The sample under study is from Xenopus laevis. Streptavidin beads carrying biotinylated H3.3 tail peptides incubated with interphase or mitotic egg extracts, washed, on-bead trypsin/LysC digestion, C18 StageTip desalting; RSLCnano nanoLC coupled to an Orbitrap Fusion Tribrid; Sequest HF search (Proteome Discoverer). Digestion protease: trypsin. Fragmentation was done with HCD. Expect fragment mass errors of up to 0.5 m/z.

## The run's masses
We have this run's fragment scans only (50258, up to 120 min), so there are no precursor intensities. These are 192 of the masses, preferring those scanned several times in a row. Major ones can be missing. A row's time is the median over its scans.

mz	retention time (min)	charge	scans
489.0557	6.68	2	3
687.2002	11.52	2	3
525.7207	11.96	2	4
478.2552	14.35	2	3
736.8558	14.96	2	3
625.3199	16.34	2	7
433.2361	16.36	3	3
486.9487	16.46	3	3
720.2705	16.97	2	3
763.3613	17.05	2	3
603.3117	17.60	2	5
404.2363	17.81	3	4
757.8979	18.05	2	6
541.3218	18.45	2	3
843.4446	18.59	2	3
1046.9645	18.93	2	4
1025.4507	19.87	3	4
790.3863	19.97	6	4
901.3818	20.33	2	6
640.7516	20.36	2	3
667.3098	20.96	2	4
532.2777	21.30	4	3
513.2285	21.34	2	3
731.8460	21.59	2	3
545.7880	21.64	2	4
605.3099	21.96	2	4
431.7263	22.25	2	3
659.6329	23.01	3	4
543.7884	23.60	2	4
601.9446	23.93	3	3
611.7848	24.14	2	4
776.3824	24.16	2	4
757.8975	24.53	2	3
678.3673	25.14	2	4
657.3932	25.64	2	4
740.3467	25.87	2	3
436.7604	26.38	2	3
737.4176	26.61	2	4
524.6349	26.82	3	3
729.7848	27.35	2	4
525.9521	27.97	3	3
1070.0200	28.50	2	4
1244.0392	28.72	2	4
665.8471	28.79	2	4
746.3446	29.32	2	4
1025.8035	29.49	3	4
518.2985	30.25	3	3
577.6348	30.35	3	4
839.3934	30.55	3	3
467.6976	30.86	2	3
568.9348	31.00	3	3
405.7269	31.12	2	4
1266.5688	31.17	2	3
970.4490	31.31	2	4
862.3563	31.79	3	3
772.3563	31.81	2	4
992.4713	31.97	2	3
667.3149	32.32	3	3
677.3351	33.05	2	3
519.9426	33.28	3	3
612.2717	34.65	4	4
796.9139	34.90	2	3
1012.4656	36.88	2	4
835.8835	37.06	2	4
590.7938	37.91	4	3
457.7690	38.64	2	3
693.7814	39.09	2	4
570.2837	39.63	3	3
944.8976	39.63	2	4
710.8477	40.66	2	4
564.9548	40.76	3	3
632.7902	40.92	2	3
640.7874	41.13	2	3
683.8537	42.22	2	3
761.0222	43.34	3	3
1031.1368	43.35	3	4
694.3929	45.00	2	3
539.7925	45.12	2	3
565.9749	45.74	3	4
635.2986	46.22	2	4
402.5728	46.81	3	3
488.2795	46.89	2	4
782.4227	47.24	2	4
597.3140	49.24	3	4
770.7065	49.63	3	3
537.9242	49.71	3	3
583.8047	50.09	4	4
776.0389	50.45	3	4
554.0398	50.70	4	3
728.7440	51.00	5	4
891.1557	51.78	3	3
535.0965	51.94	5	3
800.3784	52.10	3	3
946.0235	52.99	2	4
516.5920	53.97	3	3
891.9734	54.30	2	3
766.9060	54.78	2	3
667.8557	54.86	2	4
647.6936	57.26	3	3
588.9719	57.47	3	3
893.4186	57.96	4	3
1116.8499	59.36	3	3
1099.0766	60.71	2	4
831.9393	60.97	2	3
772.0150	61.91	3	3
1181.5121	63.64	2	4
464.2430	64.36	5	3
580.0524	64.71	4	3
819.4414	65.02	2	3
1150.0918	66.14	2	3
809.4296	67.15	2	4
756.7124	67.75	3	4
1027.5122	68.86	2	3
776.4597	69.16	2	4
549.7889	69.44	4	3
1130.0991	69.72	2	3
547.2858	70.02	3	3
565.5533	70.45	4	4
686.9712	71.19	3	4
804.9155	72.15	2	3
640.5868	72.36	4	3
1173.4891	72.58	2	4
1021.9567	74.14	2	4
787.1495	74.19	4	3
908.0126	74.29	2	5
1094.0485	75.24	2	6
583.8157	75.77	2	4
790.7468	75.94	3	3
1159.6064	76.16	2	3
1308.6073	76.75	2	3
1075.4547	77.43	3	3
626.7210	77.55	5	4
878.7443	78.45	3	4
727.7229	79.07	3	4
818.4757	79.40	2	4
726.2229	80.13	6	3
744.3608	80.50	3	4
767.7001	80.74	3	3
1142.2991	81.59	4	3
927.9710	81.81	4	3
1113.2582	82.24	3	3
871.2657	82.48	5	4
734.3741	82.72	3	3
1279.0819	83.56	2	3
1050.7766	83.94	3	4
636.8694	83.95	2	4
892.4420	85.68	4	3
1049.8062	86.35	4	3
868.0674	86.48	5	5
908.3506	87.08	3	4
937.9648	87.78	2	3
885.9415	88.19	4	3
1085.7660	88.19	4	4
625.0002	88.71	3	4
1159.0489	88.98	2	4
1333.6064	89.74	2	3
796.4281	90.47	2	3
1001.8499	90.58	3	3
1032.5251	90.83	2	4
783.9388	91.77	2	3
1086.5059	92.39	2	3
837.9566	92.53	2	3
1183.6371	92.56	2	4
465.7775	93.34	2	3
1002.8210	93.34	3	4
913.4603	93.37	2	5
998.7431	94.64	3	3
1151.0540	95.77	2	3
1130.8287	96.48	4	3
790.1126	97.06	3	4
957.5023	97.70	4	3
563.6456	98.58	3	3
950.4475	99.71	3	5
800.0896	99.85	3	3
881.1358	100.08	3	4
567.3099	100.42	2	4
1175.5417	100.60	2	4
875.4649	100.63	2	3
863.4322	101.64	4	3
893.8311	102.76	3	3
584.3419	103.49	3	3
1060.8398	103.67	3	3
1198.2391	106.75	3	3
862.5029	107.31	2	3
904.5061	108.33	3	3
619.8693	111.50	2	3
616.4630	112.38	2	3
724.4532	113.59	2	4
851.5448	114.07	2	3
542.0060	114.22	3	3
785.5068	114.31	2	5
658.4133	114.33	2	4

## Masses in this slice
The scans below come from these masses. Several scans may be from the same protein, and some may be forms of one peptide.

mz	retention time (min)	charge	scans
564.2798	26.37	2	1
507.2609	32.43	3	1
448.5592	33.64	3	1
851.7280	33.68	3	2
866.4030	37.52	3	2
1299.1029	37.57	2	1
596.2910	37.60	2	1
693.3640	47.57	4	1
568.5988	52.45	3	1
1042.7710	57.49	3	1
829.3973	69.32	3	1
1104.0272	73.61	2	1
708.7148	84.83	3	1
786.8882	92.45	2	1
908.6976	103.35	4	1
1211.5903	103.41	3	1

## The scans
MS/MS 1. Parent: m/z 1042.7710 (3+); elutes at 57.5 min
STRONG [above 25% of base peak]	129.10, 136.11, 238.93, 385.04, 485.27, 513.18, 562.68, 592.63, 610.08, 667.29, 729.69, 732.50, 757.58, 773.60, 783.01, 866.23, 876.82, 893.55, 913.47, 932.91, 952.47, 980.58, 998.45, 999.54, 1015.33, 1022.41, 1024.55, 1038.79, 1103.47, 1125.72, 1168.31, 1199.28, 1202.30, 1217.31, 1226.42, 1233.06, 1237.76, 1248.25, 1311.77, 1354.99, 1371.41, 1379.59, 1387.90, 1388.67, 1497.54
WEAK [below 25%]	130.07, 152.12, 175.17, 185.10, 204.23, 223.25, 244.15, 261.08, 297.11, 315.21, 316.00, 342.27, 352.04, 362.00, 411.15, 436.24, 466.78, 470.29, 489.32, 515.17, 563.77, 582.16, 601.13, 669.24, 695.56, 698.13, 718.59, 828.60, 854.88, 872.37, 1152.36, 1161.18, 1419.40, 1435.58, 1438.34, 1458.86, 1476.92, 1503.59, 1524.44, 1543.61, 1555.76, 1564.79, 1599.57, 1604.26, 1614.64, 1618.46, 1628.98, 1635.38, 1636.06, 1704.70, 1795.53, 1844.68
Annotated peaks:
238.93  y2
352.04  y3
582.16  y5
1217.31  y10
316.00  b3
998.45  b12
1387.90  b30++
669.24  b8-NH3
136.11  imm Y
Possible identities: {"FPAGGQAGAGPSQGAGGGSDGSHFTEEEDDLYG via the M+1 peak": 0.90}
Protein: a variant or close relative of Transitional endoplasmic reticulum ATPase (vcp, P23787)

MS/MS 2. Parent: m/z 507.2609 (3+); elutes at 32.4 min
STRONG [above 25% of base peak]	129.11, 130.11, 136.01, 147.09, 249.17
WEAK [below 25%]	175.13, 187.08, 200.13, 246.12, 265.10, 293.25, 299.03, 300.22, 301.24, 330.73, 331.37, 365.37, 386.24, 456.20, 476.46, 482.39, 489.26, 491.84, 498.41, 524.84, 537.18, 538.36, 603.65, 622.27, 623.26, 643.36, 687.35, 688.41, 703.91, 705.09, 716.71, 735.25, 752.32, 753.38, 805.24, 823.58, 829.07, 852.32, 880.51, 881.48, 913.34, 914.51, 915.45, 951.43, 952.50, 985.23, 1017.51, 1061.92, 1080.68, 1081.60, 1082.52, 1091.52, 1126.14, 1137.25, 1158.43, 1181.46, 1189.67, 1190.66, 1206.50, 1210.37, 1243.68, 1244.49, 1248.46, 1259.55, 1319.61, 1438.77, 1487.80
Annotated peaks:
147.09  y1
331.37  y3
752.32  y6
880.51  y7
951.43  y8
476.46  y8++
1080.68  y9
703.91  y11++
687.35  b11++
129.11  y1-H2O
200.13  y2-H2O
735.25  y6-NH3
249.17  a2
622.27  y10++ or b5-H2O
136.01  imm Y
881.48  y7 isotope
Possible identities: {"LYYEAKEYELAK": 0.99}
Protein: Nuclear pore complex protein Nup153 (ranbp2.L, A0A8J1MB46)

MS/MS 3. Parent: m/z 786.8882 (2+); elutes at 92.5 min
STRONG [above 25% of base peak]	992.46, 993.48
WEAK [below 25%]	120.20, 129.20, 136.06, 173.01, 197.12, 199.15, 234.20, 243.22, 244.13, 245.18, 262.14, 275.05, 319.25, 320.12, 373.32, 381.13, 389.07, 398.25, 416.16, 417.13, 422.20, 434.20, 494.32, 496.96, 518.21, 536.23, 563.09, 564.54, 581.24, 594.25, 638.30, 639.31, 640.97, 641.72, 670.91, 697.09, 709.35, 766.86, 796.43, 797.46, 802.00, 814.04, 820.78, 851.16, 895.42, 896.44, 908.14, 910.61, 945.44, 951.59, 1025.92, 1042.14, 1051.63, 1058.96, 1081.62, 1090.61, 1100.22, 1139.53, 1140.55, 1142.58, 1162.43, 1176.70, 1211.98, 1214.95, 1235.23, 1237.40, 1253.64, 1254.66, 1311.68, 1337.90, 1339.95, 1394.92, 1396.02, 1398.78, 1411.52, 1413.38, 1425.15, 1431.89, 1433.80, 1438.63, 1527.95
Annotated peaks:
381.13  y3
494.32  y4
638.30  y6
709.35  y7
796.43  y8
895.42  y9
992.46  y10
1139.53  y11
1253.64  y12
173.01  b2
320.12  b3
434.20  b4
129.20  y1-H2O
416.16  b4-H2O
417.13  b4-NH3
563.09  b5-H2O
581.24  b5 or y5
120.20  imm F
639.31  y6 isotope
797.46  y8 isotope
993.48  y10 isotope
1140.55  y11 isotope
1254.66  y12 isotope
Possible identities: {"DGFNFPVSAGSLSFK": 0.99}
Protein: Nuclear pore complex protein Nup153 (ranbp2.L, A0A8J1MB46)

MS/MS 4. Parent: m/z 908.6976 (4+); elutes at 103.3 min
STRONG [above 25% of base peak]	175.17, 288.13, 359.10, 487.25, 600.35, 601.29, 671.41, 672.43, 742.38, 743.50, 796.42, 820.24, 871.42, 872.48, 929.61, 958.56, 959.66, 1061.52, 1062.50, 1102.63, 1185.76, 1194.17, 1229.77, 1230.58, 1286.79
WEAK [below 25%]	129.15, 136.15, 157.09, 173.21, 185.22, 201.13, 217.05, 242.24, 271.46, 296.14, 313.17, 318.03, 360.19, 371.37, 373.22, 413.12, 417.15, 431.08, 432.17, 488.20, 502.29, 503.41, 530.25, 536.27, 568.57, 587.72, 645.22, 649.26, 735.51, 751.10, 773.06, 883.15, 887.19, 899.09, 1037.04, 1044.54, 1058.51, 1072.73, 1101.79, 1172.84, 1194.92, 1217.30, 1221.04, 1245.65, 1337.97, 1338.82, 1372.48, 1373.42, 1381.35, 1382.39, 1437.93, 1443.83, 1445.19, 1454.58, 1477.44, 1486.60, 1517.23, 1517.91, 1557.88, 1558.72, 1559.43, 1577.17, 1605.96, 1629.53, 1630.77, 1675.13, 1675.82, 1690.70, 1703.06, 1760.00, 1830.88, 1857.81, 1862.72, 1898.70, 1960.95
Annotated peaks:
175.17  y1
288.13  y2
359.10  y3
487.25  y4
600.35  y5
671.41  y6
742.38  y7
871.42  y8
958.56  y9
1061.52  y10
587.72  y11++
1245.65  y12
1102.63  y22++
1373.42  y27++
1437.93  y28++
201.13  b2
431.08  b4
530.25  b5
645.22  b6
1194.17  b23++
796.42  b23+++
1229.77  b24++
820.24  b24+++
1337.97  b26++
1381.35  b27++
157.09  y1-H2O
413.12  b4-H2O
773.06  y15++ or b22+++
1044.54  b20++ or y10-NH3
1221.04  b24-NH3++ or b24-H2O++
360.19  y3 isotope
488.20  y4 isotope
601.29  y5 isotope
672.43  y6 isotope
743.50  y7 isotope
872.48  y8 isotope
959.66  y9 isotope
1062.50  y10 isotope
Possible identities: {"LSDDVDLEQVANETHGHVGADLAALCSEAALQAIR": 0.99}
Protein: Transitional endoplasmic reticulum ATPase (vcp, P23787)

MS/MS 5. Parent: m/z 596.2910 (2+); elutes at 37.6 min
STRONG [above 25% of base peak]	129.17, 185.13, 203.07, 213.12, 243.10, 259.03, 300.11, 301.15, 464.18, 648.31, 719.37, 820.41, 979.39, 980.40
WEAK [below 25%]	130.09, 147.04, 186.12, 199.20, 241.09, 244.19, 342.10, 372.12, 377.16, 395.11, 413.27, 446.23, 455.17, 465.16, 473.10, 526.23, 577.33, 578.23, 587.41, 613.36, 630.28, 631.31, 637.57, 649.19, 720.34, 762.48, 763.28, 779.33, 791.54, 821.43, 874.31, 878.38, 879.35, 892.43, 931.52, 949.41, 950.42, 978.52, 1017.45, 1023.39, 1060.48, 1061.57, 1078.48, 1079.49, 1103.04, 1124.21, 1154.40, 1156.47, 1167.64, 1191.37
Annotated peaks:
147.04  y1
377.16  y3
464.18  y4
577.33  y5
648.31  y6
719.37  y7
820.41  y8
949.41  y9
1078.48  y10
243.10  b2
372.12  b3
473.10  b4
129.17  y1-H2O
259.03  y2-NH3
446.23  y4-H2O
630.28  y6-H2O
631.31  y6-NH3
931.52  y9-H2O
1060.48  y10-H2O
455.17  b4-H2O
526.23  b5-H2O
1017.45  a10
587.41  prec-H2O++
465.16  y4 isotope
649.19  y6 isotope
720.34  y7 isotope
821.43  y8 isotope
1061.57  y10-H2O isotope
1079.49  y10 isotope
Possible identities: {"[+42.0106]-AEETAALSTEK": 0.99}
Protein: Histone-binding protein N1/N2 (P06180)

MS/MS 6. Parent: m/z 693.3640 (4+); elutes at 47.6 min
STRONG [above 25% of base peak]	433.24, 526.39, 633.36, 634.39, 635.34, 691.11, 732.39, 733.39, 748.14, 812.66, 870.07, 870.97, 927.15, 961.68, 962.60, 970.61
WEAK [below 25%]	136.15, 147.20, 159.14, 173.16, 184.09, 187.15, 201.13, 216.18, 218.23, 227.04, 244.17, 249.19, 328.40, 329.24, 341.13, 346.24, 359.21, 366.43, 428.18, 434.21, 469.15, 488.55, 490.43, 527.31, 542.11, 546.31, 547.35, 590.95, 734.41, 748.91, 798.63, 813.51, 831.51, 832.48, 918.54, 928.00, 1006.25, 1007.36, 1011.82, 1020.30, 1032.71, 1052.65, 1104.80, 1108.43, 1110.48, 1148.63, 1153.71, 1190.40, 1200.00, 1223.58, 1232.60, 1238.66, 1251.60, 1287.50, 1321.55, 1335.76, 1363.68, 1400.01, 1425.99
Annotated peaks:
147.20  y1
218.23  y2
346.24  y3
433.24  y4
546.31  y5
633.36  y6
732.39  y7
831.51  y8
918.54  y9
1032.71  y10
244.17  b2
341.13  b3
469.15  b8++
526.39  b9++
590.95  b10++
634.39  b11++
691.11  b12++
748.14  b13++
812.66  b14++
542.11  b14+++
870.07  b15++
927.15  b16++
970.61  b17++
1020.30  b18++
201.13  y2-NH3
329.24  y3-NH3
227.04  b2-NH3
961.68  b17-H2O++
216.18  a2
434.21  y4 isotope
547.35  y5 isotope
733.39  y7 isotope
832.48  y8 isotope
Possible identities: {"SRPNRLIVDESINEDNSVVSLSQAK": 0.99}
Protein: a variant or close relative of Transitional endoplasmic reticulum ATPase (vcp, P23787)

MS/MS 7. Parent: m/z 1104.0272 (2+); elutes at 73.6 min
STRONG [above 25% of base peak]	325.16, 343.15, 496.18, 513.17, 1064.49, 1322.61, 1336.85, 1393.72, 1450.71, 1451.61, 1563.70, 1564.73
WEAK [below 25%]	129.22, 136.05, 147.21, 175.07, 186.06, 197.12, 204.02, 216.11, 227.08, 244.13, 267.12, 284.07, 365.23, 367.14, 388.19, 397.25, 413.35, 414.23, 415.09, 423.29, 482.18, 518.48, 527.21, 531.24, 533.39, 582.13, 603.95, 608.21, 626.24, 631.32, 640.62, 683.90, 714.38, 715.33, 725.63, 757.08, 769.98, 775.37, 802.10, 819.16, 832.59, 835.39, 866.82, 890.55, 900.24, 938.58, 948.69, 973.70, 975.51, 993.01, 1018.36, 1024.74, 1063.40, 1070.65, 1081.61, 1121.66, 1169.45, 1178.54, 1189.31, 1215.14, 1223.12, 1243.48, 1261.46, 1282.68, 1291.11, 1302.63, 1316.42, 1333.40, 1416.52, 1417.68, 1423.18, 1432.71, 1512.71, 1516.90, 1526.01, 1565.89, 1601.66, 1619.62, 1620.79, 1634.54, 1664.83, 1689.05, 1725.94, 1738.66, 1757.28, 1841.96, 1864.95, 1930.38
Annotated peaks:
147.21  y1
423.29  y3
714.38  y5
1063.40  y8
1178.54  y9
1322.61  y11
1393.72  y12
1450.71  y13
1563.70  y14
1864.95  y17
343.15  b3
531.24  b5
533.39  y4-H2O
197.12  b2-NH3
325.16  b3-H2O
513.17  b5-H2O
626.24  b6-H2O
186.06  a2
136.05  imm Y
1451.61  y13 isotope
1564.73  y14 isotope
Possible identities: {"VNESTILGASGDYADYQYLK": 0.99}
Protein: a variant or close relative of Proteasome subunit beta type-4 (psmb4, P28024)

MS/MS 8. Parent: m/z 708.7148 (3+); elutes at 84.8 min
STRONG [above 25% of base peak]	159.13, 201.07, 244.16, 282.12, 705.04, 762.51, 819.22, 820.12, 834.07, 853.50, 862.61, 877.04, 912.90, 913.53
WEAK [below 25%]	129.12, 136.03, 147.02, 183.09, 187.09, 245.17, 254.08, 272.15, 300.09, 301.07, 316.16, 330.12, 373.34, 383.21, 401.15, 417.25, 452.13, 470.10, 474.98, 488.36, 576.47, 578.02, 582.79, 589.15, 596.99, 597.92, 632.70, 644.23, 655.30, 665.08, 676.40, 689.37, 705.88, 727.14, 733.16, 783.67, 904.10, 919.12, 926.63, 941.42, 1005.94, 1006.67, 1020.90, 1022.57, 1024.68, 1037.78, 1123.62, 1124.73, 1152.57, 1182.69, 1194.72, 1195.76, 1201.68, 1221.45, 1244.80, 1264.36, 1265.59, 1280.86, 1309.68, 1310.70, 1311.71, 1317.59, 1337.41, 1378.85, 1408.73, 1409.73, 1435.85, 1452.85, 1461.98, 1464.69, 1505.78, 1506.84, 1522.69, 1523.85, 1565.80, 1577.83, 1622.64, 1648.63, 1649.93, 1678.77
Annotated peaks:
147.02  y1
373.34  y3
187.09  y3++
488.36  y4
644.23  y5
1022.57  y8
1123.62  y9
1194.72  y10
597.92  y10++
1309.68  y11
655.30  y11++
1408.73  y12
705.04  y12++
1523.85  y13
762.51  y13++
862.61  y15++
912.90  y16++
1005.94  y18++
201.07  b2
300.09  b3
401.15  b4
129.12  y1-H2O
853.50  y15-H2O++
904.10  y16-H2O++
183.09  b2-H2O
282.12  b3-H2O
383.21  b4-H2O
272.15  a3
819.22  y14++ or b15++
1124.73  y9 isotope
1195.76  y10 isotope
1310.70  y11 isotope
1409.73  y12 isotope
Possible identities: {"[+42.0106]-ASVTSIDVDATQHLRDILK": 0.99}
Protein: Enhancer of mRNA-decapping protein 4 (edc4, Q7ZXT3)

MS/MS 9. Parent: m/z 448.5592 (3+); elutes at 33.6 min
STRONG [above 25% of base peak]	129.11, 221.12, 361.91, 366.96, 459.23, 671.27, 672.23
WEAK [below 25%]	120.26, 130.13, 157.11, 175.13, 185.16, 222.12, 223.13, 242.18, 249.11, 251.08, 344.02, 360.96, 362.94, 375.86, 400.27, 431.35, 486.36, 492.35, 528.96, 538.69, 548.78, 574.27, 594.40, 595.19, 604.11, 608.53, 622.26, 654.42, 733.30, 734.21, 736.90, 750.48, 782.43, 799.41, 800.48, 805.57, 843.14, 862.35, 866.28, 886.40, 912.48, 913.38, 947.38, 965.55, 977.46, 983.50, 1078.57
Annotated peaks:
175.13  y1
360.96  y3
361.91  y6++
608.53  y10++
459.23  b4
622.26  b5
242.18  b6+++
983.50  b8
157.11  y1-H2O
344.02  y3-NH3 or a3
492.35  y4 or b8++
Possible identities: {"KDKSYTEMVSR": 0.99}
Protein: Uncharacterized protein (XELAEV_18043297mg, A0A974BWR7)

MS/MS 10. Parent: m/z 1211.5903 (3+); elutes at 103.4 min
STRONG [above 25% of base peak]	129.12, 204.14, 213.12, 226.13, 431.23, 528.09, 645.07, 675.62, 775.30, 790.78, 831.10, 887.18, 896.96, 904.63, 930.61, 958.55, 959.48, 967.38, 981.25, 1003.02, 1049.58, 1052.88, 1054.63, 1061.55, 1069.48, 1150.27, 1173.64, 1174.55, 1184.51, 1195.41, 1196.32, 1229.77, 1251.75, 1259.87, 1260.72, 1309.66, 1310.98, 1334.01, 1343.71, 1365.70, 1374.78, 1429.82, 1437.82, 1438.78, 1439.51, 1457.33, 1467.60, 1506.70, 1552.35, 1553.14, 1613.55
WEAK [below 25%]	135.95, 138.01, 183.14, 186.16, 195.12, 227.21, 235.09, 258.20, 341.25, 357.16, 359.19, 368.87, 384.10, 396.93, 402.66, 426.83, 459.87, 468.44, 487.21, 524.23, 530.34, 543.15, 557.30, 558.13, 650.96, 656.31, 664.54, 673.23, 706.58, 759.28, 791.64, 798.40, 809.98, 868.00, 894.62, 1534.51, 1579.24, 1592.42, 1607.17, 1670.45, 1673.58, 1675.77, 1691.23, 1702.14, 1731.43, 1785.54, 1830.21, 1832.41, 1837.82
Annotated peaks:
359.19  y3
487.21  y4
958.55  y9
1061.55  y10
1174.55  y11
1429.82  y14
656.31  y20+++
1309.66  y26++
1552.35  y30++
431.23  b4
530.34  b5
650.96  b12++
981.25  b18++
1049.58  b31+++
1673.58  b33++
341.25  y3-H2O
183.14  b2-H2O
959.48  y9 isotope
Possible identities: {"LSDDVDLEQVAN[+0.9840]ETHGHVGADLAALCSEAALQAIR": 0.25, "LSDDVDLEQ[+0.9840]VANETHGHVGADLAALCSEAALQAIR": 0.05}
Protein: Transitional endoplasmic reticulum ATPase (vcp, P23787), if the peptide is right

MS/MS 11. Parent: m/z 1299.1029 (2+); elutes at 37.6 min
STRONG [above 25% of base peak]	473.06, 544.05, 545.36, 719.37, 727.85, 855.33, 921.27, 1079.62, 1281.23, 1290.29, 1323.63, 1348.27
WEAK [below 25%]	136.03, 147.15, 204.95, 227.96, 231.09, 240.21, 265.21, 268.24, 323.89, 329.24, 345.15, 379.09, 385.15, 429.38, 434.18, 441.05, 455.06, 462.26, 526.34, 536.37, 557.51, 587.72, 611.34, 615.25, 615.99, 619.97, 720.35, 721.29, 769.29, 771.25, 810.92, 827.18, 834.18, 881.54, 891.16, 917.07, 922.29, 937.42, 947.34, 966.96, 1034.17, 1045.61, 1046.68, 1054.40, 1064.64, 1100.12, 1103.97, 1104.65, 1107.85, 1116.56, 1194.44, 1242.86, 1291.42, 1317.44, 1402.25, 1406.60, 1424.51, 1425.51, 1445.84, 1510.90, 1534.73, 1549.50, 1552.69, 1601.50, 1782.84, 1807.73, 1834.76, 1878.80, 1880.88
Compared with scan 5, this peptide measures about 1405.62 Da heavier. The peaks in common include scan 5's b4 and y1. Shifted by that mass: that scan's y3 to 1782.84 (y17 here).
Annotated peaks:
147.15  y1
434.18  y4
719.37  y7
891.16  y9
1079.62  y11
1194.44  y12
1323.63  y13
1424.51  y14
1552.69  y15
1782.84  y17
1242.86  y24++
473.06  b4
544.05  b5
615.25  b6
1045.61  b10
1807.73  b17
1878.80  b18
329.24  y3-H2O
1406.60  y14-H2O
1534.73  y15-H2O
455.06  b4-H2O
526.34  b5-H2O
1290.29  prec-H2O++
720.35  y7 isotope
Possible identities: {"[+42.0106]-AEETAALSTEKTEDTSTAPSTSAEK": 0.99}
Protein: Histone-binding protein N1/N2 (P06180)

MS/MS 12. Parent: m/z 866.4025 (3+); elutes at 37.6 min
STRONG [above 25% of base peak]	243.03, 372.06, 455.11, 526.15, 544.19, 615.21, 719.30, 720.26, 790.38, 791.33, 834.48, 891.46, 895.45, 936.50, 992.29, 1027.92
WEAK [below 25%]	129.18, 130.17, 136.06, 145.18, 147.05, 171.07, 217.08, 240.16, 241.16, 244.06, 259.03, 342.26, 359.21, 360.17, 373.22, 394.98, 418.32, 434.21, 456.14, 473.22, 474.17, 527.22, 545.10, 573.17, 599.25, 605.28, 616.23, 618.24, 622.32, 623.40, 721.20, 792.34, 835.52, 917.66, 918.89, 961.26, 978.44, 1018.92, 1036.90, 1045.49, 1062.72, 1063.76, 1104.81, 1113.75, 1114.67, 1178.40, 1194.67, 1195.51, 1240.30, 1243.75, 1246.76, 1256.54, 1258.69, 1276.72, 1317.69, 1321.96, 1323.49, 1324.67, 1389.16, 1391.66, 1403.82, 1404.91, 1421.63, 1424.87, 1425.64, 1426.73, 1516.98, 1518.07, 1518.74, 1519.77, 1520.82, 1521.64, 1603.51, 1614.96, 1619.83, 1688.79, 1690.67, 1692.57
The same neutral mass as scan 11, in a different charge state and at about the same time. Shared peaks include scan 11's b5, b6, b10, y1, y4, y7, y9 and y13.
Annotated peaks:
147.05  y1
434.21  y4
622.32  y6
719.30  y7
360.17  y7++
790.38  y8
891.46  y9
978.44  y10
1323.49  y13
992.29  y19++
1027.92  y20++
1113.75  y22++
243.03  b2
372.06  b3
473.22  b4
544.19  b5
615.21  b6
1045.49  b10
1403.82  b13
1518.74  b14
1619.83  b15
605.28  y6-NH3
455.11  b4-H2O
526.15  b5-H2O
1256.54  b12-H2O
1688.79  b16-H2O
895.45  b17-H2O++
1018.92  y20-NH3++ or y20-H2O++
373.22  b3 isotope
456.14  b4-H2O isotope
527.22  b5-H2O isotope
616.23  b6 isotope
1324.67  y13 isotope
1404.91  b13 isotope
1519.77  b14 isotope
Possible identities: {"[+42.0106]-AEETAALSTEKTEDTSTAPSTSAEK": 0.99}
Protein: Histone-binding protein N1/N2 (P06180)

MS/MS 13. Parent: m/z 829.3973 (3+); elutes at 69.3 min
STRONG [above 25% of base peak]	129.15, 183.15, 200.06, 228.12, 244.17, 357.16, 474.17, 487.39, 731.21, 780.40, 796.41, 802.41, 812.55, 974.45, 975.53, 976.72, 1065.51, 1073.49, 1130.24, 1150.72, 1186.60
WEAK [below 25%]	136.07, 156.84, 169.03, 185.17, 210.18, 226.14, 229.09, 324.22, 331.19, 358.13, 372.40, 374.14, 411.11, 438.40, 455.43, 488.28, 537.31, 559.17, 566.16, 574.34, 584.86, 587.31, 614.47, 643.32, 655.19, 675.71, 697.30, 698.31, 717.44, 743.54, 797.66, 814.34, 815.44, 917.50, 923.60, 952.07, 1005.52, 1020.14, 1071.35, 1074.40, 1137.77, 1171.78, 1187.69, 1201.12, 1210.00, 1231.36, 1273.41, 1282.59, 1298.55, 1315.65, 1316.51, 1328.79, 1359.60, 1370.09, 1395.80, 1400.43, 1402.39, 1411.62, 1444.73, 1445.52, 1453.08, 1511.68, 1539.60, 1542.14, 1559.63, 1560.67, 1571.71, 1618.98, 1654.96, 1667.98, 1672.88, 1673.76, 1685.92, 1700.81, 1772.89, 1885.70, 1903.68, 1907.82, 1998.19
Annotated peaks:
244.17  y2
331.19  y3
802.41  y7
917.50  y8
974.45  y9
1073.49  y10
537.31  y10++
1186.60  y11
1315.65  y12
1444.73  y13
1559.63  y14
780.40  y14++
1672.88  y15
952.07  y17++
1130.24  y20++
228.12  b2
814.34  b7
129.15  y1-H2O
226.14  y2-H2O
584.86  y11-H2O++
210.18  b2-H2O
324.22  b3-NH3
697.30  b6-H2O
796.41  b7-H2O
1282.59  b11-H2O
200.06  a2
136.07  imm Y
975.53  y9 isotope
1074.40  y10 isotope
1187.69  y11 isotope
1316.51  y12 isotope
Possible identities: {"QVIDQMVIDEELVGDGHNYSPK": 0.99}
Protein: Proteasome subunit beta type-4 (psmb4, P28024)

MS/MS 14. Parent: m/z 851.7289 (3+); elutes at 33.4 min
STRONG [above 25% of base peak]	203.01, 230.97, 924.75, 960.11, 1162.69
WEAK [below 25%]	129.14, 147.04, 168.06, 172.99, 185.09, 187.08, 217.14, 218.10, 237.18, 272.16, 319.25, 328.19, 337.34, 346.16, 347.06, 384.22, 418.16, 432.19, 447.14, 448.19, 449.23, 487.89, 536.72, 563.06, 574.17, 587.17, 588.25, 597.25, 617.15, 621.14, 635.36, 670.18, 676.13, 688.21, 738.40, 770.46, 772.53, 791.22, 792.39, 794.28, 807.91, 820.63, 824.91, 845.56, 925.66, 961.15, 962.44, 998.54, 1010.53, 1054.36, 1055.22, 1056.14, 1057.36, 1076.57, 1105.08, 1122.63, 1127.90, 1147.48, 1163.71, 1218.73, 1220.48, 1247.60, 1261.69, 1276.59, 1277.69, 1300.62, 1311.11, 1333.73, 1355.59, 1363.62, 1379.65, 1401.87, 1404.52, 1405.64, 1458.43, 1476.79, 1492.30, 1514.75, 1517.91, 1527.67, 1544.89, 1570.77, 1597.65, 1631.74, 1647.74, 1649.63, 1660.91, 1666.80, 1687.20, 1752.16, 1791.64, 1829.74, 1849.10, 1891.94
Annotated peaks:
147.04  y1
218.10  y2
448.19  y4
563.06  y5
791.22  y7
1076.57  y10
1147.48  y11
574.17  y11++
1404.52  y13
738.40  y14++
924.75  y18++
960.11  y19++
1010.53  y20++
1054.36  y21++
230.97  b2
346.16  b3
447.14  b4
1649.63  b17
129.14  y1-H2O
617.15  b6-H2O
688.21  b7-H2O
203.01  a2
792.39  y7 isotope
1405.64  y13 isotope
Possible identities: {"TEDTSTAPSTSAEKADGIDIDTEAK": 0.99}
Protein: Histone-binding protein N1/N2 (P06180)

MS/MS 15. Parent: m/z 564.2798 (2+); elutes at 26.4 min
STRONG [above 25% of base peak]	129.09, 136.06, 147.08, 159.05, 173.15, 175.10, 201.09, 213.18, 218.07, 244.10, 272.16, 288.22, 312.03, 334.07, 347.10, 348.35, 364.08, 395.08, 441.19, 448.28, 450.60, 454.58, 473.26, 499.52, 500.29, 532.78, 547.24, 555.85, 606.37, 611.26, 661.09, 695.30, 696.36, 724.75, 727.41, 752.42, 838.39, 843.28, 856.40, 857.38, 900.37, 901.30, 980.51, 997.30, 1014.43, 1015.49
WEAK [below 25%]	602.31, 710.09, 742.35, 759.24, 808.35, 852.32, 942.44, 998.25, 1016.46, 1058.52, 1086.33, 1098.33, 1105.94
Annotated peaks:
175.10  y1
448.28  y4
611.26  y5
742.35  y6
856.40  y7
1014.43  y9
272.16  b3
244.10  a3 or y2-H2O
136.06  imm Y
857.38  y7 isotope
Possible identities: {"LGTNMYSVSR": 0.99}
Protein: Protein OSCP1 (XELAEV_18012530mg, A0A974HY74)

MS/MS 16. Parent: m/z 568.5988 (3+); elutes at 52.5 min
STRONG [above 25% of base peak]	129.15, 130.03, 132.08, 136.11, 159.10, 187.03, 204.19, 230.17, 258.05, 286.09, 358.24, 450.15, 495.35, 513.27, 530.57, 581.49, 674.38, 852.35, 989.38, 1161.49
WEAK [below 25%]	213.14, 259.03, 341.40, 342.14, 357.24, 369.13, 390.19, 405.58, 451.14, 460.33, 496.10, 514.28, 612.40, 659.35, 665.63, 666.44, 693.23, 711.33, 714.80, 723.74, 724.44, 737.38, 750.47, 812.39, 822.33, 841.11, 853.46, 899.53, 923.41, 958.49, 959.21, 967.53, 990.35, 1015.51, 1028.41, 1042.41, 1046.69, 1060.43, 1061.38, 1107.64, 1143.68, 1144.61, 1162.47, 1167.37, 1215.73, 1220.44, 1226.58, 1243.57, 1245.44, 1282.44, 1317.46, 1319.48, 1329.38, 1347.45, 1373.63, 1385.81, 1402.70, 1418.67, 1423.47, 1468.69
Annotated peaks:
204.19  y2
390.19  y4
737.38  y7
369.13  y7++
989.38  y9
495.35  y9++
1060.43  y10
530.57  y10++
1161.49  y11
581.49  y11++
674.38  y12++
450.15  y12+++
723.74  y13++
258.05  b2
357.24  b3
358.24  b6++
967.53  b8
129.15  y1-H2O
187.03  y2-NH3
1042.41  y10-H2O
714.80  y13-H2O++
230.17  a2
852.35  y8 or b7
159.10  imm W
990.35  y9 isotope
1061.38  y10 isotope
1162.47  y11 isotope
Possible identities: {"AWVWTAHDFAEGEGK": 0.99}
Protein: a variant or close relative of Nuclear pore complex protein Nup153 (ranbp2.L, A0A8J1MB46)

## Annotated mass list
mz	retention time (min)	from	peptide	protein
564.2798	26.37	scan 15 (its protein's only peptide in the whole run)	LGTNMYSVSR	Protein OSCP1 (A0A974HY74) (rests on one peptide)
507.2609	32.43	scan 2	LYYEAKEYELAK	ranbp2.L
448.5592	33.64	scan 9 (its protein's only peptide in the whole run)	KDKSYTEMVSR	Uncharacterized protein (A0A974BWR7) (rests on one peptide)
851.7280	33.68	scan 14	TEDTSTAPSTSAEKADGIDIDTEAK	Histone-binding protein N1/N2 (P06180)
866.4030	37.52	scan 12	[+42.0106]-AEETAALSTEKTEDTSTAPSTSAEK	Histone-binding protein N1/N2 (P06180)
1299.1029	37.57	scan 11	[+42.0106]-AEETAALSTEKTEDTSTAPSTSAEK	Histone-binding protein N1/N2 (P06180)
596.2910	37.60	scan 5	[+42.0106]-AEETAALSTEK	Histone-binding protein N1/N2 (P06180)
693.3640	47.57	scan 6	SRPNRLIVDESINEDNSVVSLSQAK	a variant or close relative of vcp
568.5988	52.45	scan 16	AWVWTAHDFAEGEGK	a variant or close relative of ranbp2.L
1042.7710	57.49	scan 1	FPAGGQAGAGPSQGAGGGSDGSHFTEEEDDLYG via the M+1 peak	a variant or close relative of vcp
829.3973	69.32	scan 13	QVIDQMVIDEELVGDGHNYSPK	psmb4
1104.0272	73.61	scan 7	VNESTILGASGDYADYQYLK	a variant or close relative of psmb4
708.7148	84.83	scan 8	[+42.0106]-ASVTSIDVDATQHLRDILK	edc4
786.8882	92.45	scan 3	DGFNFPVSAGSLSFK	ranbp2.L
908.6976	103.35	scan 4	LSDDVDLEQVANETHGHVGADLAALCSEAALQAIR	vcp
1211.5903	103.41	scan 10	LSDDVDLEQVAN[+0.9840]ETHGHVGADLAALCSEAALQAIR (only a guess)	vcp, if the peptide is right

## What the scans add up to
- Scans 1, 4 and 6: 3 peptides of Transitional endoplasmic reticulum ATPase (vcp, P23787) or of its close relatives. Scan 10 may belong here too.
- Scans 2, 3 and 16: 3 peptides of Nuclear pore complex protein Nup153 (ranbp2.L, A0A8J1MB46) or of its close relatives.
- Scans 5, 11, 12 and 14: 3 peptides of Histone-binding protein N1/N2 (P06180). These scans cover residues 2-37 of its 590 residues.
- Scans 7 and 13: 2 peptides of Proteasome subunit beta type-4 (psmb4, P28024) or of its close relatives.